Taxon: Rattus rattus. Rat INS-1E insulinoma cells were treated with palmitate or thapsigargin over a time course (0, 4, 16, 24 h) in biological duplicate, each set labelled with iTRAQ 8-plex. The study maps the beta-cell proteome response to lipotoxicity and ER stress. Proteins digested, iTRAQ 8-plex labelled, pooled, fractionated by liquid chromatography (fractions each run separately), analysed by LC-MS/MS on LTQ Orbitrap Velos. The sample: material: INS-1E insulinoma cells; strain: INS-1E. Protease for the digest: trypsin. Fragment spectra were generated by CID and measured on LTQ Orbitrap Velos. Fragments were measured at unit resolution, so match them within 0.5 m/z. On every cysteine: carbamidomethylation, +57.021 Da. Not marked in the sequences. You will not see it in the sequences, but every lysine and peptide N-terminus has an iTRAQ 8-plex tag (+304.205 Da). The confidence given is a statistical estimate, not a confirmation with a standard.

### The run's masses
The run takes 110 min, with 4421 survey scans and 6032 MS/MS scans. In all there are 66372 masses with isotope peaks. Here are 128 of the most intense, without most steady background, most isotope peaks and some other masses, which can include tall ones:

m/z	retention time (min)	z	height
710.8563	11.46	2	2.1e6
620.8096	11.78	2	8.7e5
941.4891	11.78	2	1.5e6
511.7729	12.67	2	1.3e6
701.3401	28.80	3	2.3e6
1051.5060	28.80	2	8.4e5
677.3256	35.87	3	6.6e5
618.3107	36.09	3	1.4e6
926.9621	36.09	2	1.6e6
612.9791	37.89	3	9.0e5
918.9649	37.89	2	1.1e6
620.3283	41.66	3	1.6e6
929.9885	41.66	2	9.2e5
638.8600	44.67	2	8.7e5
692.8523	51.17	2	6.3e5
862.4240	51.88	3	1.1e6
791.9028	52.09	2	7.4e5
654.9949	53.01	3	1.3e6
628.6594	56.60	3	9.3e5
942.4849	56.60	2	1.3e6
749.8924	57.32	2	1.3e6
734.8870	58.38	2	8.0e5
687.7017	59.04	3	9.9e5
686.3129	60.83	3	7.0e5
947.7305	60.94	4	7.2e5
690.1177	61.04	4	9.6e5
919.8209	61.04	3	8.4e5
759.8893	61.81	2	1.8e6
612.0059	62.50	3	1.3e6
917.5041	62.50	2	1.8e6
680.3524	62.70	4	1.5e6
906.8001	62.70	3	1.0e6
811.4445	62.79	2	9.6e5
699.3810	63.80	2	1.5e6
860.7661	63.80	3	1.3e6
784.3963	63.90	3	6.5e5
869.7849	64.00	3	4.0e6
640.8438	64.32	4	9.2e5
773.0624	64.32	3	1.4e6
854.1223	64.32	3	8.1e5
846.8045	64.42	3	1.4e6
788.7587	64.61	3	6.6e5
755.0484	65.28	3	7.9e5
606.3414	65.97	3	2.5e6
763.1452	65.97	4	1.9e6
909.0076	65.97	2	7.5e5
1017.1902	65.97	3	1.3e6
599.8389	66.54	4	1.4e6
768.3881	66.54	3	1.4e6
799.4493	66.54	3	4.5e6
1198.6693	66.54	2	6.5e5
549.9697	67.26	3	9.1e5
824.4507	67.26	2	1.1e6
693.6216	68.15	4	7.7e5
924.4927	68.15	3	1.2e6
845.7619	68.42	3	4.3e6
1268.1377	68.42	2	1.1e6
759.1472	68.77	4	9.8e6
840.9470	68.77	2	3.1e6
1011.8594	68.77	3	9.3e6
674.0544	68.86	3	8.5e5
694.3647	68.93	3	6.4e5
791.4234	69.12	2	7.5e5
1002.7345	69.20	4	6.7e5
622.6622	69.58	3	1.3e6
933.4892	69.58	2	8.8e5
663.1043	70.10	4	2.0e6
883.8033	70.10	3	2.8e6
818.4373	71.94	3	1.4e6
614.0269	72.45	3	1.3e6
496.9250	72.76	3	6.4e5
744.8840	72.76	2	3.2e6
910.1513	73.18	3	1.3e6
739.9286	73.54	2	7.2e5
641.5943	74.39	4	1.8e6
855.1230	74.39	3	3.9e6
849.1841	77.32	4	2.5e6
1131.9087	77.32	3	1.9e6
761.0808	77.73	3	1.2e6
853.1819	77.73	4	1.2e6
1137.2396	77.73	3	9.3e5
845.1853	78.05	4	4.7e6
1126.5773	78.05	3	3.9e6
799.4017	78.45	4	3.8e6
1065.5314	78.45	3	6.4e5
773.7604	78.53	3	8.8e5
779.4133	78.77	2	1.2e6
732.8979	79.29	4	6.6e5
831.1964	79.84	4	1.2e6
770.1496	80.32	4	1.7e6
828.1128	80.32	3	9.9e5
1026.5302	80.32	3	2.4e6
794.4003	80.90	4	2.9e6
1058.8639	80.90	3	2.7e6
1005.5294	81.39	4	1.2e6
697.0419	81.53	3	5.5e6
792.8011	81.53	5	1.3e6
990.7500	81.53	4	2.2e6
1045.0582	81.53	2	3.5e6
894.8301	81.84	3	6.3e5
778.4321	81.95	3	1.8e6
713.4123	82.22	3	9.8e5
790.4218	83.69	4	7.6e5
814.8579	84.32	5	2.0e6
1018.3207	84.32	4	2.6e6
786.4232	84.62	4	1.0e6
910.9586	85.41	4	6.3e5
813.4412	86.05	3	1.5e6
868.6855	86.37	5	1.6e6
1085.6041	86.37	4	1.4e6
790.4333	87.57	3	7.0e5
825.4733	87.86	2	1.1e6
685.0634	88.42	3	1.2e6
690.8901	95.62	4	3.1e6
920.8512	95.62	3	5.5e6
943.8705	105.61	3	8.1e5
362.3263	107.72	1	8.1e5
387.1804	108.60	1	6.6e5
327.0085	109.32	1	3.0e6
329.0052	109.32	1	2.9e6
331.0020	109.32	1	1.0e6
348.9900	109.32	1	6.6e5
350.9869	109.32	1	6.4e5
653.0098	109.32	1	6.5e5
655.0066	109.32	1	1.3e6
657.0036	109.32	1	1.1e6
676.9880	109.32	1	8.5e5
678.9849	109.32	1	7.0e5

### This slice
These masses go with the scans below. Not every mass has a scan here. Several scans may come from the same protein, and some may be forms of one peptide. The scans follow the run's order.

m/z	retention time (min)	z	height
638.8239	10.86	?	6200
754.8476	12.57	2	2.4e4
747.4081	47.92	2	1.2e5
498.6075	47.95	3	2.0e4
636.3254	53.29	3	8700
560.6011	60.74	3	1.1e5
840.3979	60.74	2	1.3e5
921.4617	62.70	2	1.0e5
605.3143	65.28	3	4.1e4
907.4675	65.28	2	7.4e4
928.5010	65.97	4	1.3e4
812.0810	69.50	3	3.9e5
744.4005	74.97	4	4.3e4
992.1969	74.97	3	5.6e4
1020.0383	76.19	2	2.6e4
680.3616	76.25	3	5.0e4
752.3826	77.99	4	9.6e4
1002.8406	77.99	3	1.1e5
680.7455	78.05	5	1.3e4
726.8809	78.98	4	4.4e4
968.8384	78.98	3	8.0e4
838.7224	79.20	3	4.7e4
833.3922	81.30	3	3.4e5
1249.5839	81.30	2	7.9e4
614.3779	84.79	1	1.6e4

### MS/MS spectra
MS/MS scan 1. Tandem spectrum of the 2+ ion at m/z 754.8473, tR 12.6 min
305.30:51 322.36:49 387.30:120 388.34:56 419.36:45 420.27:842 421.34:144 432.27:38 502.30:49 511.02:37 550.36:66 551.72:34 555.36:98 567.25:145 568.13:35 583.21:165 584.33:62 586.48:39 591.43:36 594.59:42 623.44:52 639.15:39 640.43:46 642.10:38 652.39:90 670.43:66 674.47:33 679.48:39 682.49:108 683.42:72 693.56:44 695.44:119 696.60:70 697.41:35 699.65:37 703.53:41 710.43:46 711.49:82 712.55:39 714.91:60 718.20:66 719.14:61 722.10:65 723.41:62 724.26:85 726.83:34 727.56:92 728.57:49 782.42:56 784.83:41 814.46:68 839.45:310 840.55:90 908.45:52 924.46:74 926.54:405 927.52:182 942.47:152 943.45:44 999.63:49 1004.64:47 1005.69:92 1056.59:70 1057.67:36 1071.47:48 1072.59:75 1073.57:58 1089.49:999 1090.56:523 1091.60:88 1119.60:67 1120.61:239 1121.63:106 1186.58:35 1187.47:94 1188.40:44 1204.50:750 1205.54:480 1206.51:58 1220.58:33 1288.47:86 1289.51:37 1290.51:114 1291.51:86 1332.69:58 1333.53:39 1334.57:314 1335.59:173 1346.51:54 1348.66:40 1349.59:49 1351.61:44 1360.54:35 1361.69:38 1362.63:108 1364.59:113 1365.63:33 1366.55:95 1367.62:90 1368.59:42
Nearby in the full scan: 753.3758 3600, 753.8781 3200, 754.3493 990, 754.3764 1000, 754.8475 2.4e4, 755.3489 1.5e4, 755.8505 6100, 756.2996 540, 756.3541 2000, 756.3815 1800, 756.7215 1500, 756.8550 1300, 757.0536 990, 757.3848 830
Candidates, best first:
* DYSGSQGGYDR [99%]
Source protein: RNA-binding protein 3 (Rbm3, Q925G0, Rattus norvegicus)
Matched peaks:
420.27	b1
421.34	b1 13C
555.36	a2
567.25	y5
568.13	y5 13C
583.21	b2
584.33	b2 13C
652.39	b3-H2O
670.43	b3
695.44	y6
696.60	y6 13C
727.56	b4
728.57	b4 13C
782.42	y7
814.46	b5
839.45	y8
840.55	y8 13C
908.45	y9-H2O
924.46	b6-H2O
926.54	y9
927.52	y9 13C
942.47	b6
943.45	b6 13C
999.63	b7
1056.59	b8
1057.67	b8 13C
1071.47	y10-H2O
1089.49	y10
1090.56	y10 13C
1334.57	b10
1335.59	b10 13C

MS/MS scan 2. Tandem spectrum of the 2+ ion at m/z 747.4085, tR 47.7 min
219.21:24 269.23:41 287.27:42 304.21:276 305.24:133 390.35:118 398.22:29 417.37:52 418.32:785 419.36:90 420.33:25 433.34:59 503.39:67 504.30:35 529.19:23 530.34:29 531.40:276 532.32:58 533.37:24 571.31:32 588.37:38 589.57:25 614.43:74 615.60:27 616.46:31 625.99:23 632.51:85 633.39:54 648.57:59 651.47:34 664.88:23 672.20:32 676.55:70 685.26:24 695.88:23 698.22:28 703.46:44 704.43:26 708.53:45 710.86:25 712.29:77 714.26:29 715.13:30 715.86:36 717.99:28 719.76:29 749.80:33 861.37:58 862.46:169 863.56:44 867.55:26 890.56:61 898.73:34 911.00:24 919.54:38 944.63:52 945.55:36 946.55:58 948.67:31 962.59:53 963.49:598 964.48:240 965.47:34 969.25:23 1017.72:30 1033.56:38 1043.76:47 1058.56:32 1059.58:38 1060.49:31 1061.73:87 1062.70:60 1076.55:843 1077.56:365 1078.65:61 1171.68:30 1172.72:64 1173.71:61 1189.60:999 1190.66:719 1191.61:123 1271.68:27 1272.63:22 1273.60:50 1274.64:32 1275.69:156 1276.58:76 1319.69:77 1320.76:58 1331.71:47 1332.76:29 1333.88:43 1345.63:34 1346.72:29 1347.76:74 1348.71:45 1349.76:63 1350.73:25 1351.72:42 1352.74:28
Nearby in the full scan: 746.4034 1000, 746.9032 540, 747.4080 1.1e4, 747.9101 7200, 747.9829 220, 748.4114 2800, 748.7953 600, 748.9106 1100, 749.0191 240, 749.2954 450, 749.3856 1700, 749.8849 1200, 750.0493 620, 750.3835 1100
Candidates, best first:
* LITDNTVEER [99%]
Source protein: SWI/SNF related, matrix associated, actin dependent regulator of chromatin, subfamily a, member 1 (Smarca1, A0A8I5YCJ3, Rattus norvegicus)
Matched peaks:
304.21	y2
390.35	a1
418.32	b1
419.36	b1 13C
433.34	y3
503.39	a2
531.40	b2
532.32	y4
533.37	y4 13C
614.43	b3-H2O
615.60	b3-H2O 13C
632.51	b3
862.46	y7
863.56	y7 13C
944.63	b6-H2O
962.59	b6
963.49	y8
964.48	y8 13C
1058.56	y9-H2O
1059.58	y9-NH3
1060.49	y9-NH3 13C
1061.73	b7
1062.70	b7 13C
1076.55	y9
1077.56	y9 13C
1172.72	b8-H2O
1319.69	b9
1320.76	b9 13C

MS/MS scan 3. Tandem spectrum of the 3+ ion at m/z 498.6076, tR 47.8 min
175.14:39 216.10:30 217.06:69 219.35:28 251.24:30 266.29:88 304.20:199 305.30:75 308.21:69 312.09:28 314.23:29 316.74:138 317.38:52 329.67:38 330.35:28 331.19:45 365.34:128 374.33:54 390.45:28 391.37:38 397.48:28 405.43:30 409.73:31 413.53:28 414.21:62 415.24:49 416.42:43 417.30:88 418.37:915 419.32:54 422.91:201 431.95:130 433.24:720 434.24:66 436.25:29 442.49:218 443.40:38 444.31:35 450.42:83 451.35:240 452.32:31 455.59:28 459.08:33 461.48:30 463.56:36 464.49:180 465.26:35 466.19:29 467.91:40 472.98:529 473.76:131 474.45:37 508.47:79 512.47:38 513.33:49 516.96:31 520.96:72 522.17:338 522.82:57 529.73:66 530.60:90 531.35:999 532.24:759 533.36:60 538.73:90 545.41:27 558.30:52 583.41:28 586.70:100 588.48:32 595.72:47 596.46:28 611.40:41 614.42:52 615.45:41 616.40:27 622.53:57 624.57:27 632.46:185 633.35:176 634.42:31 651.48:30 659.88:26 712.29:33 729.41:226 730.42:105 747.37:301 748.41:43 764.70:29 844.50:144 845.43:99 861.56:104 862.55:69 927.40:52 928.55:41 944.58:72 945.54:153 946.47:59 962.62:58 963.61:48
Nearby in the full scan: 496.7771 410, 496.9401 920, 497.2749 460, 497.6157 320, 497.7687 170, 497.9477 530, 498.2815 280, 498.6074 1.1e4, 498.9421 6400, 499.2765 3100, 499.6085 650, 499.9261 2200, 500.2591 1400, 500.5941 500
The same neutral mass as scan 2, in a different charge state and at about the same time. The peaks in common include scan 2's b1, b3, b6, y2 and y3.
Candidates, best first:
* LITDNTVEER [99%]
Source protein: SWI/SNF related, matrix associated, actin dependent regulator of chromatin, subfamily a, member 1 (Smarca1, A0A8I5YCJ3, Rattus norvegicus)
Matched peaks:
175.14	y1
304.20	y2
418.37	b1
419.32	b1 13C
431.95	y7^2
433.24	y3
434.24	y3 13C
472.98	b6-H2O^2
531.35	b7^2 or b2
538.73	y9^2
614.42	b3-H2O
632.46	b3
729.41	y6-H2O or b4-H2O
747.37	y6
748.41	y6 13C
844.50	b5-NH3 or y7-H2O
861.56	b5
945.54	b6-NH3 or y8-H2O
962.62	b6

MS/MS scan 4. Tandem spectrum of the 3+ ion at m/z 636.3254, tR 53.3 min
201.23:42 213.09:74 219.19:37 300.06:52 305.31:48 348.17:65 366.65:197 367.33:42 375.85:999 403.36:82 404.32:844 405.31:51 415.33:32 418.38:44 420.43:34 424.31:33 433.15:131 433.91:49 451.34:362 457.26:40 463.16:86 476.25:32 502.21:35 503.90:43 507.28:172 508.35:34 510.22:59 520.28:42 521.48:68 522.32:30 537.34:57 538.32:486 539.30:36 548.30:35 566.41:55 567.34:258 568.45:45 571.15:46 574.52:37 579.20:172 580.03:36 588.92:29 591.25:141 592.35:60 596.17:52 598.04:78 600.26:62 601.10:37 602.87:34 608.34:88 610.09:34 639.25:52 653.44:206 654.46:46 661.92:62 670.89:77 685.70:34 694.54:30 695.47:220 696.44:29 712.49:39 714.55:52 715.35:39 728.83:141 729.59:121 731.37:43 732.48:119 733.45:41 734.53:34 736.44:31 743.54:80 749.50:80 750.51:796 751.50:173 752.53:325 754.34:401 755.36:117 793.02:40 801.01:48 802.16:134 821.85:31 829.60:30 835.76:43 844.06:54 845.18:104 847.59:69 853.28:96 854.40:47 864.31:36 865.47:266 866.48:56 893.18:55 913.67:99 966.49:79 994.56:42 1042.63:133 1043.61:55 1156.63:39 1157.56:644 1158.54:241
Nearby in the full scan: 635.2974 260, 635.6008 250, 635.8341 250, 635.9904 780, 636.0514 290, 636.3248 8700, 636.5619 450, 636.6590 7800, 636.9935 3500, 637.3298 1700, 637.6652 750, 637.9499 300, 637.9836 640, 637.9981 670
Candidates, best first:
* VYQW[+31.9898]EDPDSK [90%]
Source protein: Fatty acid synthase (Fasn, P12785, Rattus norvegicus)
Matched peaks:
375.85	y4^2
404.32	b1
405.31	b1 13C
433.15	y5^2
451.34	y1
538.32	y2
567.34	b2
568.45	b2 13C
579.20	b6^2
653.44	y3
654.46	y3 13C
670.89	y8^2
695.47	b3
696.44	b3 13C
728.83	b9^2
732.48	y4-H2O
743.54	y9-H2O^2
750.51	y4
751.50	y4 13C
752.53	y9^2
865.47	y5
866.48	y5 13C
994.56	y6
1042.63	b5
1043.61	b5 13C
1157.56	b6
1158.54	b6 13C

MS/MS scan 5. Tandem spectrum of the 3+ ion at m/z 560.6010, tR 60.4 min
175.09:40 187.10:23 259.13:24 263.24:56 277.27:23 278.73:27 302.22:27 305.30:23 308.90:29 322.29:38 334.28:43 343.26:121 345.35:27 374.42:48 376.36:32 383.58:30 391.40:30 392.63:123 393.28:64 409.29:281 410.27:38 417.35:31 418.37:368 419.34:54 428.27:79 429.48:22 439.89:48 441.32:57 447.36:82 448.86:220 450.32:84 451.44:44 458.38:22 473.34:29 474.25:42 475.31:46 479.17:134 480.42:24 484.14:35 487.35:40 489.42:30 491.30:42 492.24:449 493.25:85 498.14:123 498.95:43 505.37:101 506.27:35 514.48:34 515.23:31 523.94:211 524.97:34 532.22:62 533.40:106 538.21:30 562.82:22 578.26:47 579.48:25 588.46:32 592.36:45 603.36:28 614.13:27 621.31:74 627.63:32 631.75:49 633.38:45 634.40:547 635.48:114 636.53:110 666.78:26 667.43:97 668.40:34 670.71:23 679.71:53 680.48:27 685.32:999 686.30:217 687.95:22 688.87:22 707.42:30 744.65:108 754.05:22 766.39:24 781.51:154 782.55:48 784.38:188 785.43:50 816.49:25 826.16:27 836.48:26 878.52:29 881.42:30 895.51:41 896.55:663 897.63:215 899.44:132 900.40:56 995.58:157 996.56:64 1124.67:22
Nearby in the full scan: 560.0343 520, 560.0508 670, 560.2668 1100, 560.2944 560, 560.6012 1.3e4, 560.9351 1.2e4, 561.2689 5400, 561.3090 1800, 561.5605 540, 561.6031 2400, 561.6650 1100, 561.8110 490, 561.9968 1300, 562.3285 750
Candidates, best first:
* LSEFDVEM[+15.9949]SM[+15.9949]R [99%]
Source protein: Thimet oligopeptidase (Thop1, P24155, Rattus norvegicus)
Matched peaks:
175.09	y1
322.29	y2
343.26	y5^2
392.63	y6^2
409.29	y3
410.27	y3 13C
418.37	b1
419.34	b1 13C
448.86	b5^2
450.32	y7^2
487.35	b2-H2O
498.14	b6^2
505.37	b2
506.27	b2 13C
523.94	y8^2
634.40	b3
635.48	b3 13C
685.32	y5
686.30	y5 13C
744.65	b10-H2O^2
781.51	b4
782.55	b4 13C
784.38	y6
785.43	y6 13C
878.52	b5-H2O
896.55	b5
897.63	b5 13C
899.44	y7
900.40	y7 13C
995.58	b6
996.56	b6 13C
1124.67	b7

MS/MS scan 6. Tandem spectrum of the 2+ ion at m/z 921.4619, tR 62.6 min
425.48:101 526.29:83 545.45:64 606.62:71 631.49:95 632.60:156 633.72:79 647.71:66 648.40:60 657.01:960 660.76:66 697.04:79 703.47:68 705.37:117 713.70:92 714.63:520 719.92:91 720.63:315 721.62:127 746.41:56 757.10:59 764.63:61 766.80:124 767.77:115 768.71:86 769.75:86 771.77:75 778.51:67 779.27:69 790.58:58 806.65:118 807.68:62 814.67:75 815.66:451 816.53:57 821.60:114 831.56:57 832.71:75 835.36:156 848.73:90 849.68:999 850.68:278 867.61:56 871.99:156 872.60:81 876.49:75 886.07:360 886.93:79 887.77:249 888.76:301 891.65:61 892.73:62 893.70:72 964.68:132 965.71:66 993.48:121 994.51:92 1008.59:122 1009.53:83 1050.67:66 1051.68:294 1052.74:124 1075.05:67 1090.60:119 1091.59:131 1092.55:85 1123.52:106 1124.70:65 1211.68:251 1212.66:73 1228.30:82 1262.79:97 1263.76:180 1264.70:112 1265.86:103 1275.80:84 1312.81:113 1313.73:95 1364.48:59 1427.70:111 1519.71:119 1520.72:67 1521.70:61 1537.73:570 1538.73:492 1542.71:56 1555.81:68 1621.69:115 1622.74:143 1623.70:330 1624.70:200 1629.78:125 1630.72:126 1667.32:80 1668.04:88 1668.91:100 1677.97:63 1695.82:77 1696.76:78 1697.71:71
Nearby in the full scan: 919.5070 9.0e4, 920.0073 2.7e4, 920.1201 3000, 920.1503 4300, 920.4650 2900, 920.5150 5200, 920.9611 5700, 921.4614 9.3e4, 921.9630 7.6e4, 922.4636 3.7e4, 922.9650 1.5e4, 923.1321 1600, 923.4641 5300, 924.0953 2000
Candidates, best first: not identified

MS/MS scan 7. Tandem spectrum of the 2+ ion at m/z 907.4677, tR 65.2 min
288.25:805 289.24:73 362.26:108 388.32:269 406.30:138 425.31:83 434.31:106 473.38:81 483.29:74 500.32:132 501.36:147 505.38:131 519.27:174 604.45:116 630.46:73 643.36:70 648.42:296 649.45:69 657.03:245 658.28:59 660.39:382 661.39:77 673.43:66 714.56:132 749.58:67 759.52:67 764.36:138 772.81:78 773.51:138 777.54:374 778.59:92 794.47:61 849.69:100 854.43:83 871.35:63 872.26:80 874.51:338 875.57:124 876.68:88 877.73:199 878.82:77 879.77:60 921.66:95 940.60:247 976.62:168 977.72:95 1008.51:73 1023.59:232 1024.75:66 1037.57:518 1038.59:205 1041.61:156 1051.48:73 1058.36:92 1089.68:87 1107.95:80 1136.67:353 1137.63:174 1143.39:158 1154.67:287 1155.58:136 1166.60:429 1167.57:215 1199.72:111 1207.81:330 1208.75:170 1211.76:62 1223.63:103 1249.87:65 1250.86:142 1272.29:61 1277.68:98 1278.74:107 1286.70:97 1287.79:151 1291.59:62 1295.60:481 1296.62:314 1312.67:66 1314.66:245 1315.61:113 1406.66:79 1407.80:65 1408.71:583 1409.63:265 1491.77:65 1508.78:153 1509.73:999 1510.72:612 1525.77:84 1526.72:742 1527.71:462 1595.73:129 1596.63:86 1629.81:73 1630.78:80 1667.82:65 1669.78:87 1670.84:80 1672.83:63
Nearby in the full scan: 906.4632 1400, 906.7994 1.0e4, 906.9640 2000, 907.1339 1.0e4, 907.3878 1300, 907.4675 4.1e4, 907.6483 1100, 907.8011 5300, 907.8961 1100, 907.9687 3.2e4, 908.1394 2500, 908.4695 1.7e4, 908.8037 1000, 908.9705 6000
Candidates, best first:
* TIEEYTICPDLR [99%]
Source protein: Phosphoglucomutase-like protein 5 (Pgm5, D3ZVR9, Rattus norvegicus)
Matched peaks:
288.25	y2
406.30	b1
483.29	y4-NH3
500.32	y4
501.36	b2-H2O
519.27	y8^2 or b2
630.46	b3-H2O
643.36	y5-NH3
648.42	b3
649.45	b3 13C
660.39	y5
661.39	y5 13C
749.58	a4
759.52	b4-H2O
773.51	y6
777.54	b4
778.59	b4 13C
874.51	y7
875.57	y7 13C
940.60	b5
1023.59	b6-H2O
1024.75	b6-H2O 13C
1037.57	y8
1038.59	y8 13C
1041.61	b6
1136.67	b7-H2O
1137.63	b7-H2O 13C
1154.67	b7
1155.58	b7 13C
1166.60	y9
1167.57	y9 13C
1286.70	a8
1295.60	y10
1296.62	y10 13C
1314.66	b8
1315.61	b8 13C
1408.71	y11
1409.63	y11 13C
1508.78	b10-H2O
1526.72	b10
1527.71	b10 13C

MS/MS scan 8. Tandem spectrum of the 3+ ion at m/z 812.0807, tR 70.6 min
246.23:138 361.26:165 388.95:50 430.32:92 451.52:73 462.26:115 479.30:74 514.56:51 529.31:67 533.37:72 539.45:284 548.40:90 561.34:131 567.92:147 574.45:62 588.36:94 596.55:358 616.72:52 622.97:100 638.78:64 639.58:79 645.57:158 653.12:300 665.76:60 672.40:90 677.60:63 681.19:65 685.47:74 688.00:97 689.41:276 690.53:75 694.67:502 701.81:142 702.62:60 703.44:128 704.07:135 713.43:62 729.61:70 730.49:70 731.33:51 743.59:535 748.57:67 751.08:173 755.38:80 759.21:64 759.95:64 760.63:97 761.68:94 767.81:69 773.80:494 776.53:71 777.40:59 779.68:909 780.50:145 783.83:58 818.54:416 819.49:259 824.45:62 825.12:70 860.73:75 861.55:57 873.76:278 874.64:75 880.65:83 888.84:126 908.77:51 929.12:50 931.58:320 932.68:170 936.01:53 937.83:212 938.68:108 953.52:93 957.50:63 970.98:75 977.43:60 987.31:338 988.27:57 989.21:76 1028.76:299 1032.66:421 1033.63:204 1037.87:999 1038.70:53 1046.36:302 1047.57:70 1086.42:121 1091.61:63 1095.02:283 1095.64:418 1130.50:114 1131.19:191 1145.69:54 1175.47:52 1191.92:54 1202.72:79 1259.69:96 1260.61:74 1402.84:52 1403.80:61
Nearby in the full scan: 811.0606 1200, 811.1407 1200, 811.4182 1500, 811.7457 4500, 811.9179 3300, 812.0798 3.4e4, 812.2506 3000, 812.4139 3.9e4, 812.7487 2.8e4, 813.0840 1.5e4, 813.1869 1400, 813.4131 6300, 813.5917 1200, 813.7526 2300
Candidates, best first:
* RFS[+79.9663]VTAEGGLTLEQVTDAR [40%]
* RFSVT[+79.9663]AEGGLTLEQVTDAR [30%]
The doubt is over which residue is modified.
Source protein: Sarcoplasmic/endoplasmic reticulum calcium ATPase 3 (Atp2a3, P18596, Rattus norvegicus), if the peptide is right
Matched peaks (top candidate):
246.23	y2
361.26	y3
388.95	b4-H3PO4^2
462.26	y4
539.45	b7-H3PO4^2
561.34	y5
567.92	b8-H3PO4^2
588.36	b7^2
596.55	b9-H3PO4^2
645.57	b9^2
653.12	b10-H3PO4^2
672.40	y6-NH3
677.60	b3-H3PO4
689.41	y6
690.53	y6 13C
694.67	y13^2
701.81	b10^2
703.44	b11-H3PO4^2
730.49	y14^2
743.59	b11-H2O^2
759.95	b12-H3PO4^2
776.53	b4-H3PO4
779.68	precursor-H3PO4^3
818.54	y7
819.49	y7 13C
824.45	b13-H3PO4^2
873.76	b13^2
888.84	b14-H3PO4^2
931.58	y8
932.68	y8 13C
937.83	b14^2
987.31	b15^2
1028.76	b16-H2O^2
1032.66	y9
1033.63	y9 13C
1037.87	b16^2
1046.36	b17-H3PO4^2
1095.02	b17^2
1130.50	b18^2
1145.69	y10
1202.72	y11
1259.69	y12
1260.61	y12 13C
1402.84	b10

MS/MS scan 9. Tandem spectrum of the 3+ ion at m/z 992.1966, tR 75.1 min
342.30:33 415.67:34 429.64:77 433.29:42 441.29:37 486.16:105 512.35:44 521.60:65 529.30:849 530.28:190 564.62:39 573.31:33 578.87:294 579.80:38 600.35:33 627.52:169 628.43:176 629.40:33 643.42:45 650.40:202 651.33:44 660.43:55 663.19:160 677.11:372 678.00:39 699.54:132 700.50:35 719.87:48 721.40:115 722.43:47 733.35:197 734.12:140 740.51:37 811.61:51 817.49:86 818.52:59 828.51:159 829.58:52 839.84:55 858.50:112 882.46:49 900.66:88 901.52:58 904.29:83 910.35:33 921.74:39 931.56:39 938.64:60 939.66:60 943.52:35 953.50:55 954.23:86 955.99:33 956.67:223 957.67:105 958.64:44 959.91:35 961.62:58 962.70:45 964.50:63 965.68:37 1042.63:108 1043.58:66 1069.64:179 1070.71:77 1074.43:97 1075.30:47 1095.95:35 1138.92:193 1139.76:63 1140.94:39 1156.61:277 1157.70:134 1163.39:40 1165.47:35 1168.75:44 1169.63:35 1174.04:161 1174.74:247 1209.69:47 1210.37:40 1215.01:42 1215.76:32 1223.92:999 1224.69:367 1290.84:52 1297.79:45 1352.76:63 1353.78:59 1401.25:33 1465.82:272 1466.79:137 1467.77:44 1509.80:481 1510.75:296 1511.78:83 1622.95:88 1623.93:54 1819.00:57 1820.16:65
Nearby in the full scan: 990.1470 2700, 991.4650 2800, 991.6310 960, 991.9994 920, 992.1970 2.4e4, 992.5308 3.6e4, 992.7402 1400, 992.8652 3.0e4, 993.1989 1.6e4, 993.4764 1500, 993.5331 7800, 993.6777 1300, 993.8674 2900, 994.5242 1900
Candidates, best first:
* ETDAHLANPVLPDEVLQEAVPGSIR [99%]
Source protein: DNA 5'-3' helicase (Ercc2, A0A8I6AH26, Rattus norvegicus)
Matched peaks:
486.16	b6^2
512.35	y5-NH3
529.30	y5
530.28	y5 13C
578.87	b8^2
627.52	b9^2
628.43	y6
629.40	y6 13C
650.40	b3
651.33	b3 13C
677.11	b10^2
699.54	y7
700.50	y7 13C
721.40	b4
722.43	b4 13C
733.35	b11^2
828.51	y8
829.58	y8 13C
858.50	b5
904.29	b14^2
938.64	y9-H2O
943.52	a6
956.67	y9
957.67	y9 13C
1042.63	b7
1043.58	b7 13C
1069.64	y10
1070.71	y10 13C
1074.43	b17^2
1138.92	b18^2
1156.61	b8
1157.70	b8 13C
1163.39	y22^2
1168.75	y11
1169.63	y11 13C
1174.04	b19^2
1223.92	b20^2
1297.79	y12
1352.76	b10
1353.78	b10 13C
1465.82	b11
1466.79	b11 13C
1509.80	y14
1510.75	y14 13C
1622.95	y15
1623.93	y15 13C
1819.00	y17
1820.16	y17 13C

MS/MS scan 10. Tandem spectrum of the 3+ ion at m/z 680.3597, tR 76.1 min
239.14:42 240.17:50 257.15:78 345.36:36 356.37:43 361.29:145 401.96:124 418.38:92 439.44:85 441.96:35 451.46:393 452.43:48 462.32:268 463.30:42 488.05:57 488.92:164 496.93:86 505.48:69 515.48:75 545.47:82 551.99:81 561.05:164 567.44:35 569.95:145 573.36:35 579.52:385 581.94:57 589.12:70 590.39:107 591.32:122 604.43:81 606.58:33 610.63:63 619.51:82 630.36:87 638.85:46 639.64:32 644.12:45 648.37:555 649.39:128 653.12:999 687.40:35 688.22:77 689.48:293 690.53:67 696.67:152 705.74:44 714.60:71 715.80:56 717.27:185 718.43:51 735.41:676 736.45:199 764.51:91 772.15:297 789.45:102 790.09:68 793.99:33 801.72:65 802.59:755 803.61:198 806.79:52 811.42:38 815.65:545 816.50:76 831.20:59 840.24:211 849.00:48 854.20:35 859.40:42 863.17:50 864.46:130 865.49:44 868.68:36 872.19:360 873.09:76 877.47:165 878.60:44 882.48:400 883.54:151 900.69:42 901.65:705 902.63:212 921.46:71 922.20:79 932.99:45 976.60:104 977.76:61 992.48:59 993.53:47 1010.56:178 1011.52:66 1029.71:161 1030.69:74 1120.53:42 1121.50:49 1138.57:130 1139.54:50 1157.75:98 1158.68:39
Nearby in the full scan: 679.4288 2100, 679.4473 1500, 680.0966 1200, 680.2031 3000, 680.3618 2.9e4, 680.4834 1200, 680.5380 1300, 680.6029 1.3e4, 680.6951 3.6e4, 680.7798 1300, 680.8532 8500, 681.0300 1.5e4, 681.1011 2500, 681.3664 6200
Candidates, best first:
* IGDVLVQQFSGETGER [99%]
Source protein: Rho/Rac guanine nucleotide exchange factor 18 (Arhgef18, A0A8I5ZLL3, Rattus norvegicus)
Matched peaks:
361.29	y3
401.96	b5^2
418.38	b1
441.96	y8^2
451.46	b6^2
462.32	y4
463.30	y4 13C
496.93	y9-H2O^2
569.95	y10^2
579.52	b8^2
590.39	b3
591.32	y5
619.51	y11^2
630.36	y6-H2O
648.37	y6
649.39	y6 13C
653.12	b9^2
689.48	b4
690.53	b4 13C
696.67	b10^2
735.41	y7
736.45	y7 13C
789.45	b12^2
802.59	b5
803.61	b5 13C
811.42	y15^2
840.24	b13^2
864.46	y8-H2O
882.48	y8
883.54	y8 13C
901.65	b6
902.63	b6 13C
1010.56	y9
1011.52	y9 13C
1029.71	b7
1030.69	b7 13C
1138.57	y10
1139.54	y10 13C
1157.75	b8
1158.68	b8 13C

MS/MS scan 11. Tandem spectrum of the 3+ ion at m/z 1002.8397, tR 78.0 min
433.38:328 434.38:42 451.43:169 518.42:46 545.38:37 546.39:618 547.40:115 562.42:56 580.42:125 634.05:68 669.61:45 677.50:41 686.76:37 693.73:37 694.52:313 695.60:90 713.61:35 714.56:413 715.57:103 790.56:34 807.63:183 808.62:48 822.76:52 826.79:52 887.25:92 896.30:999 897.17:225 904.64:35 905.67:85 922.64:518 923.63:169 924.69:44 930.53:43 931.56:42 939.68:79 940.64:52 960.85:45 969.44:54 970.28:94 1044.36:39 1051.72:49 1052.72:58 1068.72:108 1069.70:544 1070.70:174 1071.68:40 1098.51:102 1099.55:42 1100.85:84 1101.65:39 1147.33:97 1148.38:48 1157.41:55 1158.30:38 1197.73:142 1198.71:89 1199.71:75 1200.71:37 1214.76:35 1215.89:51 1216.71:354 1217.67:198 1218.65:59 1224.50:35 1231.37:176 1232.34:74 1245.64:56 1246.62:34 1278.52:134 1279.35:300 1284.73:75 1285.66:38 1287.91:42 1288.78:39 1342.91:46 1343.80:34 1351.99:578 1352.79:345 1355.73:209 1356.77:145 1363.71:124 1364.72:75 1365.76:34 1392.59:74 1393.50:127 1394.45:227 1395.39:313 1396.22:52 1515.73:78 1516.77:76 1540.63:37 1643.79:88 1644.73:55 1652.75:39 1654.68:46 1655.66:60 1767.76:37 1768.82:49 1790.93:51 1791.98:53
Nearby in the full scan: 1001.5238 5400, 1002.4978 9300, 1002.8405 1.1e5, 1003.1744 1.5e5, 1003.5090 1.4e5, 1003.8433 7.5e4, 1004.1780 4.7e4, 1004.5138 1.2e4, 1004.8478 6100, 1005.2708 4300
Candidates, best first:
* QIPAPQEESACQFFFDLNEK [99%]
Source protein: CWF19-like protein 1 (Cwf19l1, A6JHE9, Rattus norvegicus)
Matched peaks:
433.38	b1
451.43	y1
518.42	a2
546.39	b2
547.40	b2 13C
562.42	y2-H2O
580.42	y2
677.50	y3-NH3
694.52	y3
695.60	y3 13C
714.56	b4
715.57	b4 13C
790.56	y4-NH3
807.63	y4
808.62	y4 13C
887.25	b13-H2O^2
896.30	b13^2
904.64	y5-H2O
905.67	y12^2
922.64	y5
923.63	y5 13C
939.68	b6
940.64	b6 13C
970.28	y13^2
1068.72	b7
1069.70	y6
1070.70	y6 13C
1098.51	y15^2
1100.85	b16^2
1147.33	y16^2
1197.73	b8
1216.71	y7
1217.67	y7 13C
1231.37	y18^2
1284.73	b9
1285.66	b9 13C
1287.91	y19^2
1355.73	b10
1356.77	b10 13C
1363.71	y8
1364.72	y8 13C
1643.79	b12
1644.73	b12 13C
1790.93	b13

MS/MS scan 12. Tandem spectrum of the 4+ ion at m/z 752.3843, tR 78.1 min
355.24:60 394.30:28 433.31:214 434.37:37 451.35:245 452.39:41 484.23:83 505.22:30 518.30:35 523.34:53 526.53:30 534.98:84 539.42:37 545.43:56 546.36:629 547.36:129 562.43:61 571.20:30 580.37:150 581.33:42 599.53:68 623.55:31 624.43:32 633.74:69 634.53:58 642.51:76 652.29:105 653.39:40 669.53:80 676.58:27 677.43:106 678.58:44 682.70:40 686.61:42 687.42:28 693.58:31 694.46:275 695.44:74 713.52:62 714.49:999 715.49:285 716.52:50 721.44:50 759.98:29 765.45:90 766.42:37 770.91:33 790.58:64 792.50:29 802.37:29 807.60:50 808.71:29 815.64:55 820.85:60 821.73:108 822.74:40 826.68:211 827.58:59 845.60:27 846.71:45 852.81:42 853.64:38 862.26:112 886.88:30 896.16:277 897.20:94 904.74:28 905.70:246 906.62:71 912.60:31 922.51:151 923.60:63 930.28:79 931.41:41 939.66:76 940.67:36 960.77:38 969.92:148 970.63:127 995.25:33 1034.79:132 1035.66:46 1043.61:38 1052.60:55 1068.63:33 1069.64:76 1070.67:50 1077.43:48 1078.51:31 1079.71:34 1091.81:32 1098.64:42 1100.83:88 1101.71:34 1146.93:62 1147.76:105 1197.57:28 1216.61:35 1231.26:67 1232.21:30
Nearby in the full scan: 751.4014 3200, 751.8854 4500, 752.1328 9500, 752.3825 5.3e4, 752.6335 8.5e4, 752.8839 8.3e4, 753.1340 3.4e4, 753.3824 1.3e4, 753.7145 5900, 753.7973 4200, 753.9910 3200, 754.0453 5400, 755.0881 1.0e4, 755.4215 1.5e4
The same neutral mass as scan 11, in a different charge state and at about the same time. Shared peaks include that scan's y1, y2, y3, y4, y5, y6, y7 and y12^2.
Candidates, best first:
* QIPAPQEESACQFFFDLNEK [99%]
Source protein: CWF19-like protein 1 (Cwf19l1, A6JHE9, Rattus norvegicus)
Matched peaks:
433.31	b1
451.35	y1
452.39	y1 13C
534.98	b7^2
546.36	b2
547.36	b2 13C
580.37	y2
581.33	y2 13C
669.53	b10-H2O^2
677.43	y3-NH3
694.46	y3
695.44	y3 13C
714.49	b4
715.49	b4 13C
807.60	y4
808.71	y4 13C
826.68	y10^2
862.26	y11^2
896.16	b13^2
905.70	y12^2
922.51	y5
923.60	y5 13C
939.66	b6
940.67	b6 13C
969.92	y13^2 or b14^2
1034.79	y14^2
1052.60	y6-NH3
1068.63	b7
1069.64	y6
1070.67	y6 13C
1100.83	b16^2
1197.57	b8
1216.61	y7

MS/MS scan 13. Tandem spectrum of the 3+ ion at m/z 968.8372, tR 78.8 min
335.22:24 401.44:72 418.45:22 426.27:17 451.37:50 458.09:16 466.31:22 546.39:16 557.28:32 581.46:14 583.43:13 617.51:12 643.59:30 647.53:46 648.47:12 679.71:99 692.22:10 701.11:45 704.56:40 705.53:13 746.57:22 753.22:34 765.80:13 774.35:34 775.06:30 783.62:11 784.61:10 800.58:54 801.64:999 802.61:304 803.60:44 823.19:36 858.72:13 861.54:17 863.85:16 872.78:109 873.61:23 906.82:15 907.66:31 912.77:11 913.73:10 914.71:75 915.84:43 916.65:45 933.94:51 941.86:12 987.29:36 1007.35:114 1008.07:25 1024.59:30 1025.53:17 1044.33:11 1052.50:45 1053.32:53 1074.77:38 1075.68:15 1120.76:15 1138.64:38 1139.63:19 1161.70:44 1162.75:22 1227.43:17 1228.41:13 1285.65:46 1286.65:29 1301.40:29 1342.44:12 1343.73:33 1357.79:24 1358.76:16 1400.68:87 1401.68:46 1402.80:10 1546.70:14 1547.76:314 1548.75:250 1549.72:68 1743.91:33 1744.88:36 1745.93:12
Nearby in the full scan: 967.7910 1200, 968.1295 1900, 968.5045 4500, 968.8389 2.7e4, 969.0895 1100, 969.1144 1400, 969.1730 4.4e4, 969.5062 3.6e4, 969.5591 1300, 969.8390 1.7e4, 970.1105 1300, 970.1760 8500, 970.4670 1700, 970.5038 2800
Candidates, best first:
* LQAEDYNFDFPVSCLPGPVK [99%]
Source protein: Sphingomyelin phosphodiesterase 4 (Smpd4, A0A8I6B4V4, Rattus norvegicus)
Matched peaks:
401.44	y5^2
418.45	b1
451.37	y1
546.39	b2
647.53	y3
648.47	y3 13C
679.71	y10^2
704.56	y4
705.53	y4 13C
746.57	b4
753.22	y11^2
774.35	b10^2
801.64	y5
802.61	y5 13C
823.19	b11^2
861.54	b5
872.78	b12^2
914.71	y6
915.84	y6 13C
1024.59	b6
1025.53	b6 13C
1052.50	b15^2
1074.77	y7
1075.68	y7 13C
1138.64	b7
1139.63	b7 13C
1161.70	y8
1162.75	y8 13C
1285.65	b8
1286.65	b8 13C
1357.79	y10
1358.76	y10 13C
1400.68	b9
1401.68	b9 13C
1547.76	b10
1548.75	b10 13C
1743.91	b12
1744.88	b12 13C

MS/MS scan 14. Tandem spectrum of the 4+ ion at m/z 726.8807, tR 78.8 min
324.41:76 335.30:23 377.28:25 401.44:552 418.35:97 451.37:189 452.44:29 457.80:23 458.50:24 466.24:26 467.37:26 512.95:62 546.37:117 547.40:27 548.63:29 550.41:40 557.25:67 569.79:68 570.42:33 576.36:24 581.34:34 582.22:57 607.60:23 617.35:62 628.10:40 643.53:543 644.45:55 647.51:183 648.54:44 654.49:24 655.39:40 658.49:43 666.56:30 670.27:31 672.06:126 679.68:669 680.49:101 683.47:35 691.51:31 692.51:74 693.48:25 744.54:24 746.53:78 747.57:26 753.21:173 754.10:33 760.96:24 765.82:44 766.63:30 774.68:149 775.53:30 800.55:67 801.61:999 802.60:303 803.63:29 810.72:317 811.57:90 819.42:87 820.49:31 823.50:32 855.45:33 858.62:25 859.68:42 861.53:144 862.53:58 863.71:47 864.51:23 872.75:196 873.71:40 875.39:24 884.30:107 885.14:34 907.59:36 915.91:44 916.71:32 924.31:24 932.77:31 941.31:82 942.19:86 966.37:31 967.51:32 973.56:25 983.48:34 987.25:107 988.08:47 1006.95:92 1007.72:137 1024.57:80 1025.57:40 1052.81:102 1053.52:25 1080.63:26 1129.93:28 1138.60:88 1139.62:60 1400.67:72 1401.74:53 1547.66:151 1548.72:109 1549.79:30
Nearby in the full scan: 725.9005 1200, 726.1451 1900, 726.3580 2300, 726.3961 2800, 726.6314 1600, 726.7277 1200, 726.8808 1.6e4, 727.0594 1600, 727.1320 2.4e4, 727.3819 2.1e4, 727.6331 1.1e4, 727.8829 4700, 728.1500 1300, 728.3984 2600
Same neutral mass as scan 13, in a different charge state and at about the same time. The peaks in common include that scan's b12^2, b15^2, y1, y3, y5, y5^2, y10^2 and y11^2.
Candidates, best first:
* LQAEDYNFDFPVSCLPGPVK [99%]
Source protein: Sphingomyelin phosphodiesterase 4 (Smpd4, A0A8I6B4V4, Rattus norvegicus)
Matched peaks:
401.44	y5^2
418.35	b1
451.37	y1
452.44	y1 13C
546.37	b2
547.40	b2 13C
550.41	y2
617.35	b3
643.53	b8^2
647.51	y3
648.54	y3 13C
679.68	y10^2
746.53	b4
747.57	b4 13C
753.21	y11^2
774.68	b10^2
801.61	y5
802.60	y5 13C
810.72	y12^2
861.53	b5
862.53	b5 13C
872.75	b12^2
884.30	y13^2
941.31	y14^2
987.25	b14-H2O^2
1024.57	b6
1025.57	b6 13C
1052.81	b15^2
1138.60	b7
1139.62	b7 13C
1400.67	b9
1401.74	b9 13C
1547.66	b10
1548.72	b10 13C

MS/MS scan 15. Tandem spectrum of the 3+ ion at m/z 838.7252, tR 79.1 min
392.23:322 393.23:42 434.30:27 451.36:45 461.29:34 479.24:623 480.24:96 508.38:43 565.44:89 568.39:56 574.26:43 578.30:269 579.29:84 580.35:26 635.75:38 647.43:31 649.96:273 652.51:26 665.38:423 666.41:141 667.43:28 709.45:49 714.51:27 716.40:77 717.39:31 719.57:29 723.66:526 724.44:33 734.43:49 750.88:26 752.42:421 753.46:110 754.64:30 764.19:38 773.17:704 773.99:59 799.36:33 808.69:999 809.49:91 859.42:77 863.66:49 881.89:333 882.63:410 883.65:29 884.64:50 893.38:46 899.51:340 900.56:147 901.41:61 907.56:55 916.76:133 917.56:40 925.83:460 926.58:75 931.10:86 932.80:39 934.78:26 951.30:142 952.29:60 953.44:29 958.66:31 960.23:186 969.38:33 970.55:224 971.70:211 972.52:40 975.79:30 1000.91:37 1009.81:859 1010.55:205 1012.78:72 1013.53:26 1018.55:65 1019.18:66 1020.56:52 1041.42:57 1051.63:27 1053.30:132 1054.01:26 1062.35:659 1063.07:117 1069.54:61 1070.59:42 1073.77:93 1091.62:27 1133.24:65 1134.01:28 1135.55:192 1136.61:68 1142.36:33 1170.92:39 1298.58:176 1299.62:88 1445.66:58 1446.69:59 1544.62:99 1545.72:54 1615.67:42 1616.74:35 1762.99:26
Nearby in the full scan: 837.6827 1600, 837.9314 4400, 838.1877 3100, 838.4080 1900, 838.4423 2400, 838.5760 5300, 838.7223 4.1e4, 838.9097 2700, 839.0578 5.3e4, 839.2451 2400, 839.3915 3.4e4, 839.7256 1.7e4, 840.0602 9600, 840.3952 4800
Candidates, best first:
* EACP[+15.9949]ELDYFVAFSSVSCGR [65%]
Source protein: Fatty acid synthase (Fasn, P12785, Rattus norvegicus), if the peptide is right
Matched peaks:
392.23	y3
393.23	y3 13C
434.30	b1
461.29	y4-H2O
479.24	y4
480.24	y4 13C
578.30	y5
579.29	y5 13C
649.96	b8^2
665.38	y6 or b3
723.66	b9^2
734.43	y7-H2O
752.42	y7
753.46	y7 13C
773.17	b10^2
808.69	b11^2
881.89	b12^2
899.51	y8
900.56	y8 13C
907.56	b5
916.76	b13-H2O^2 or y16-H2O^2
925.83	b13^2 or y16^2
960.23	b14-H2O^2
970.55	y9
1009.81	b15-H2O^2
1018.55	b15^2
1020.56	b6
1053.30	b16-H2O^2
1062.35	b16^2
1069.54	y10
1070.59	y10 13C
1135.55	b7
1136.61	b7 13C
1298.58	b8
1299.62	b8 13C
1445.66	b9
1446.69	b9 13C
1762.99	b12

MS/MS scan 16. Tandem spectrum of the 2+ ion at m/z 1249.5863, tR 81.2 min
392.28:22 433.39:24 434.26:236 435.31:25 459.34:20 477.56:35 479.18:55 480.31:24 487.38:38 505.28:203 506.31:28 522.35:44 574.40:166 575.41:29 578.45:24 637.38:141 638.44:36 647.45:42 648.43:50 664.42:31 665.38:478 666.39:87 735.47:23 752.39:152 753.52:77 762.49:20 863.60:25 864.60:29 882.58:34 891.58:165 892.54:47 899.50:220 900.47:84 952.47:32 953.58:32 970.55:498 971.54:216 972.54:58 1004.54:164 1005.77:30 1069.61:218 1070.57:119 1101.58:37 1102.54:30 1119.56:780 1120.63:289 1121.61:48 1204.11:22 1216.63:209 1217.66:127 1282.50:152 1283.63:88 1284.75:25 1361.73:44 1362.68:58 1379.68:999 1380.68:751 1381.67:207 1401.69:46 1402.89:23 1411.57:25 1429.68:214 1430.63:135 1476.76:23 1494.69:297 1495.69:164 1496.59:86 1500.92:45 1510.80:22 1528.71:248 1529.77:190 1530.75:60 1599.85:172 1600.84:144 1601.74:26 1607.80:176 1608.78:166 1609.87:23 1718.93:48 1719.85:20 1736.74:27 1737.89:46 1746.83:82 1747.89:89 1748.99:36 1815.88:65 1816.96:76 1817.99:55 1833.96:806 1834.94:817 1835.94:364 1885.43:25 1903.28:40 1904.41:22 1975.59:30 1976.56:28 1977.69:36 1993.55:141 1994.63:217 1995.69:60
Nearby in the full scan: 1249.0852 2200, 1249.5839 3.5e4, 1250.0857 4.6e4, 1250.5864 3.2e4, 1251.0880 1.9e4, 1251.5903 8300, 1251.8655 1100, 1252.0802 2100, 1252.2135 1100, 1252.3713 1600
Candidates, best first:
* EACPELDYFVAFSSVSCGR [99%]
Source protein: Fatty acid synthase (Fasn, P12785, Rattus norvegicus)
Matched peaks:
392.28	y3
434.26	b1
435.31	b1 13C
479.18	y4
480.31	y4 13C
487.38	b2-H2O
505.28	b2
506.31	b2 13C
578.45	y5
637.38	a3
665.38	y6 or b3
752.39	y7
753.52	y7 13C
762.49	b4
863.60	a5
891.58	b5
892.54	b5 13C
899.50	y8
900.47	y8 13C
952.47	y9-H2O
970.55	y9
971.54	y9 13C
1004.54	b6
1069.61	y10
1070.57	y10 13C
1101.58	b7-H2O
1119.56	b7
1120.63	b7 13C
1216.63	y11
1217.66	y11 13C
1282.50	b8
1283.63	b8 13C
1361.73	y12-H2O
1362.68	y12-NH3
1379.68	y12
1380.68	y12 13C
1401.69	a9
1429.68	b9
1430.63	b9 13C
1476.76	y13-H2O
1494.69	y13
1495.69	y13 13C
1510.80	b10-H2O
1528.71	b10
1529.77	b10 13C
1599.85	b11
1600.84	b11 13C
1607.80	y14
1608.78	y14 13C
1746.83	b12
1747.89	b12 13C
1833.96	y16 or b13

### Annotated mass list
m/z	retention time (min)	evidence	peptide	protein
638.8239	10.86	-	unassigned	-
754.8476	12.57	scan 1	DYSGSQGGYDR	Rbm3
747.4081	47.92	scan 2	LITDNTVEER	Smarca1
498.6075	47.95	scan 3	LITDNTVEER	Smarca1
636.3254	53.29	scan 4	VYQW[+31.9898]EDPDSK	Fasn
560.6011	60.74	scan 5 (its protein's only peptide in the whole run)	LSEFDVEM[+15.9949]SM[+15.9949]R	Thop1 (rests on one peptide)
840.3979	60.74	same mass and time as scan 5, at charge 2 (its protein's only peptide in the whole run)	LSEFDVEM[+15.9949]SM[+15.9949]R	Thop1 (rests on one peptide)
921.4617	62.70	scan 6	unassigned	-
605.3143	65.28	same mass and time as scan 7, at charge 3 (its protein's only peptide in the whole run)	TIEEYTICPDLR	Pgm5 (rests on one peptide)
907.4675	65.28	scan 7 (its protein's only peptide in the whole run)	TIEEYTICPDLR	Pgm5 (rests on one peptide)
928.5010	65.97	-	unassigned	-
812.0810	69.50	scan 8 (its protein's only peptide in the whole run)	RFS[+79.9663]VTAEGGLTLEQVTDAR (only a guess)	Atp2a3, if the peptide is right (rests on one peptide)
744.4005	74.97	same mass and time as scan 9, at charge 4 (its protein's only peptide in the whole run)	ETDAHLANPVLPDEVLQEAVPGSIR	Ercc2 (rests on one peptide)
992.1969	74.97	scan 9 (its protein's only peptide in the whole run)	ETDAHLANPVLPDEVLQEAVPGSIR	Ercc2 (rests on one peptide)
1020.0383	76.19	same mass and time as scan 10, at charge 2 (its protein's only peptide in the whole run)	IGDVLVQQFSGETGER	Arhgef18 (rests on one peptide)
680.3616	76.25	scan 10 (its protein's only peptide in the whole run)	IGDVLVQQFSGETGER	Arhgef18 (rests on one peptide)
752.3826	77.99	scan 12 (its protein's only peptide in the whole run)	QIPAPQEESACQFFFDLNEK	Cwf19l1 (rests on one peptide)
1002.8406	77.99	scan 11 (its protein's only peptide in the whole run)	QIPAPQEESACQFFFDLNEK	Cwf19l1 (rests on one peptide)
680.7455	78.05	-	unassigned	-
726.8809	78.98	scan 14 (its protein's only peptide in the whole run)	LQAEDYNFDFPVSCLPGPVK	Smpd4 (rests on one peptide)
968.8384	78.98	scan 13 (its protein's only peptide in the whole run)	LQAEDYNFDFPVSCLPGPVK	Smpd4 (rests on one peptide)
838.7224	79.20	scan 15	EACP[+15.9949]ELDYFVAFSSVSCGR (uncertain)	Fasn, if the peptide is right
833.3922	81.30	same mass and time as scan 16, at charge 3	EACPELDYFVAFSSVSCGR	Fasn
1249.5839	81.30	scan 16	EACPELDYFVAFSSVSCGR	Fasn
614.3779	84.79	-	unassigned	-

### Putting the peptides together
- Scans 4 and 16: 2 peptides of Fatty acid synthase (Fasn, P12785, Rattus norvegicus). These scans cover residues 958-967 and 2002-2020 of its 2505 residues. Scan 15 may belong here too.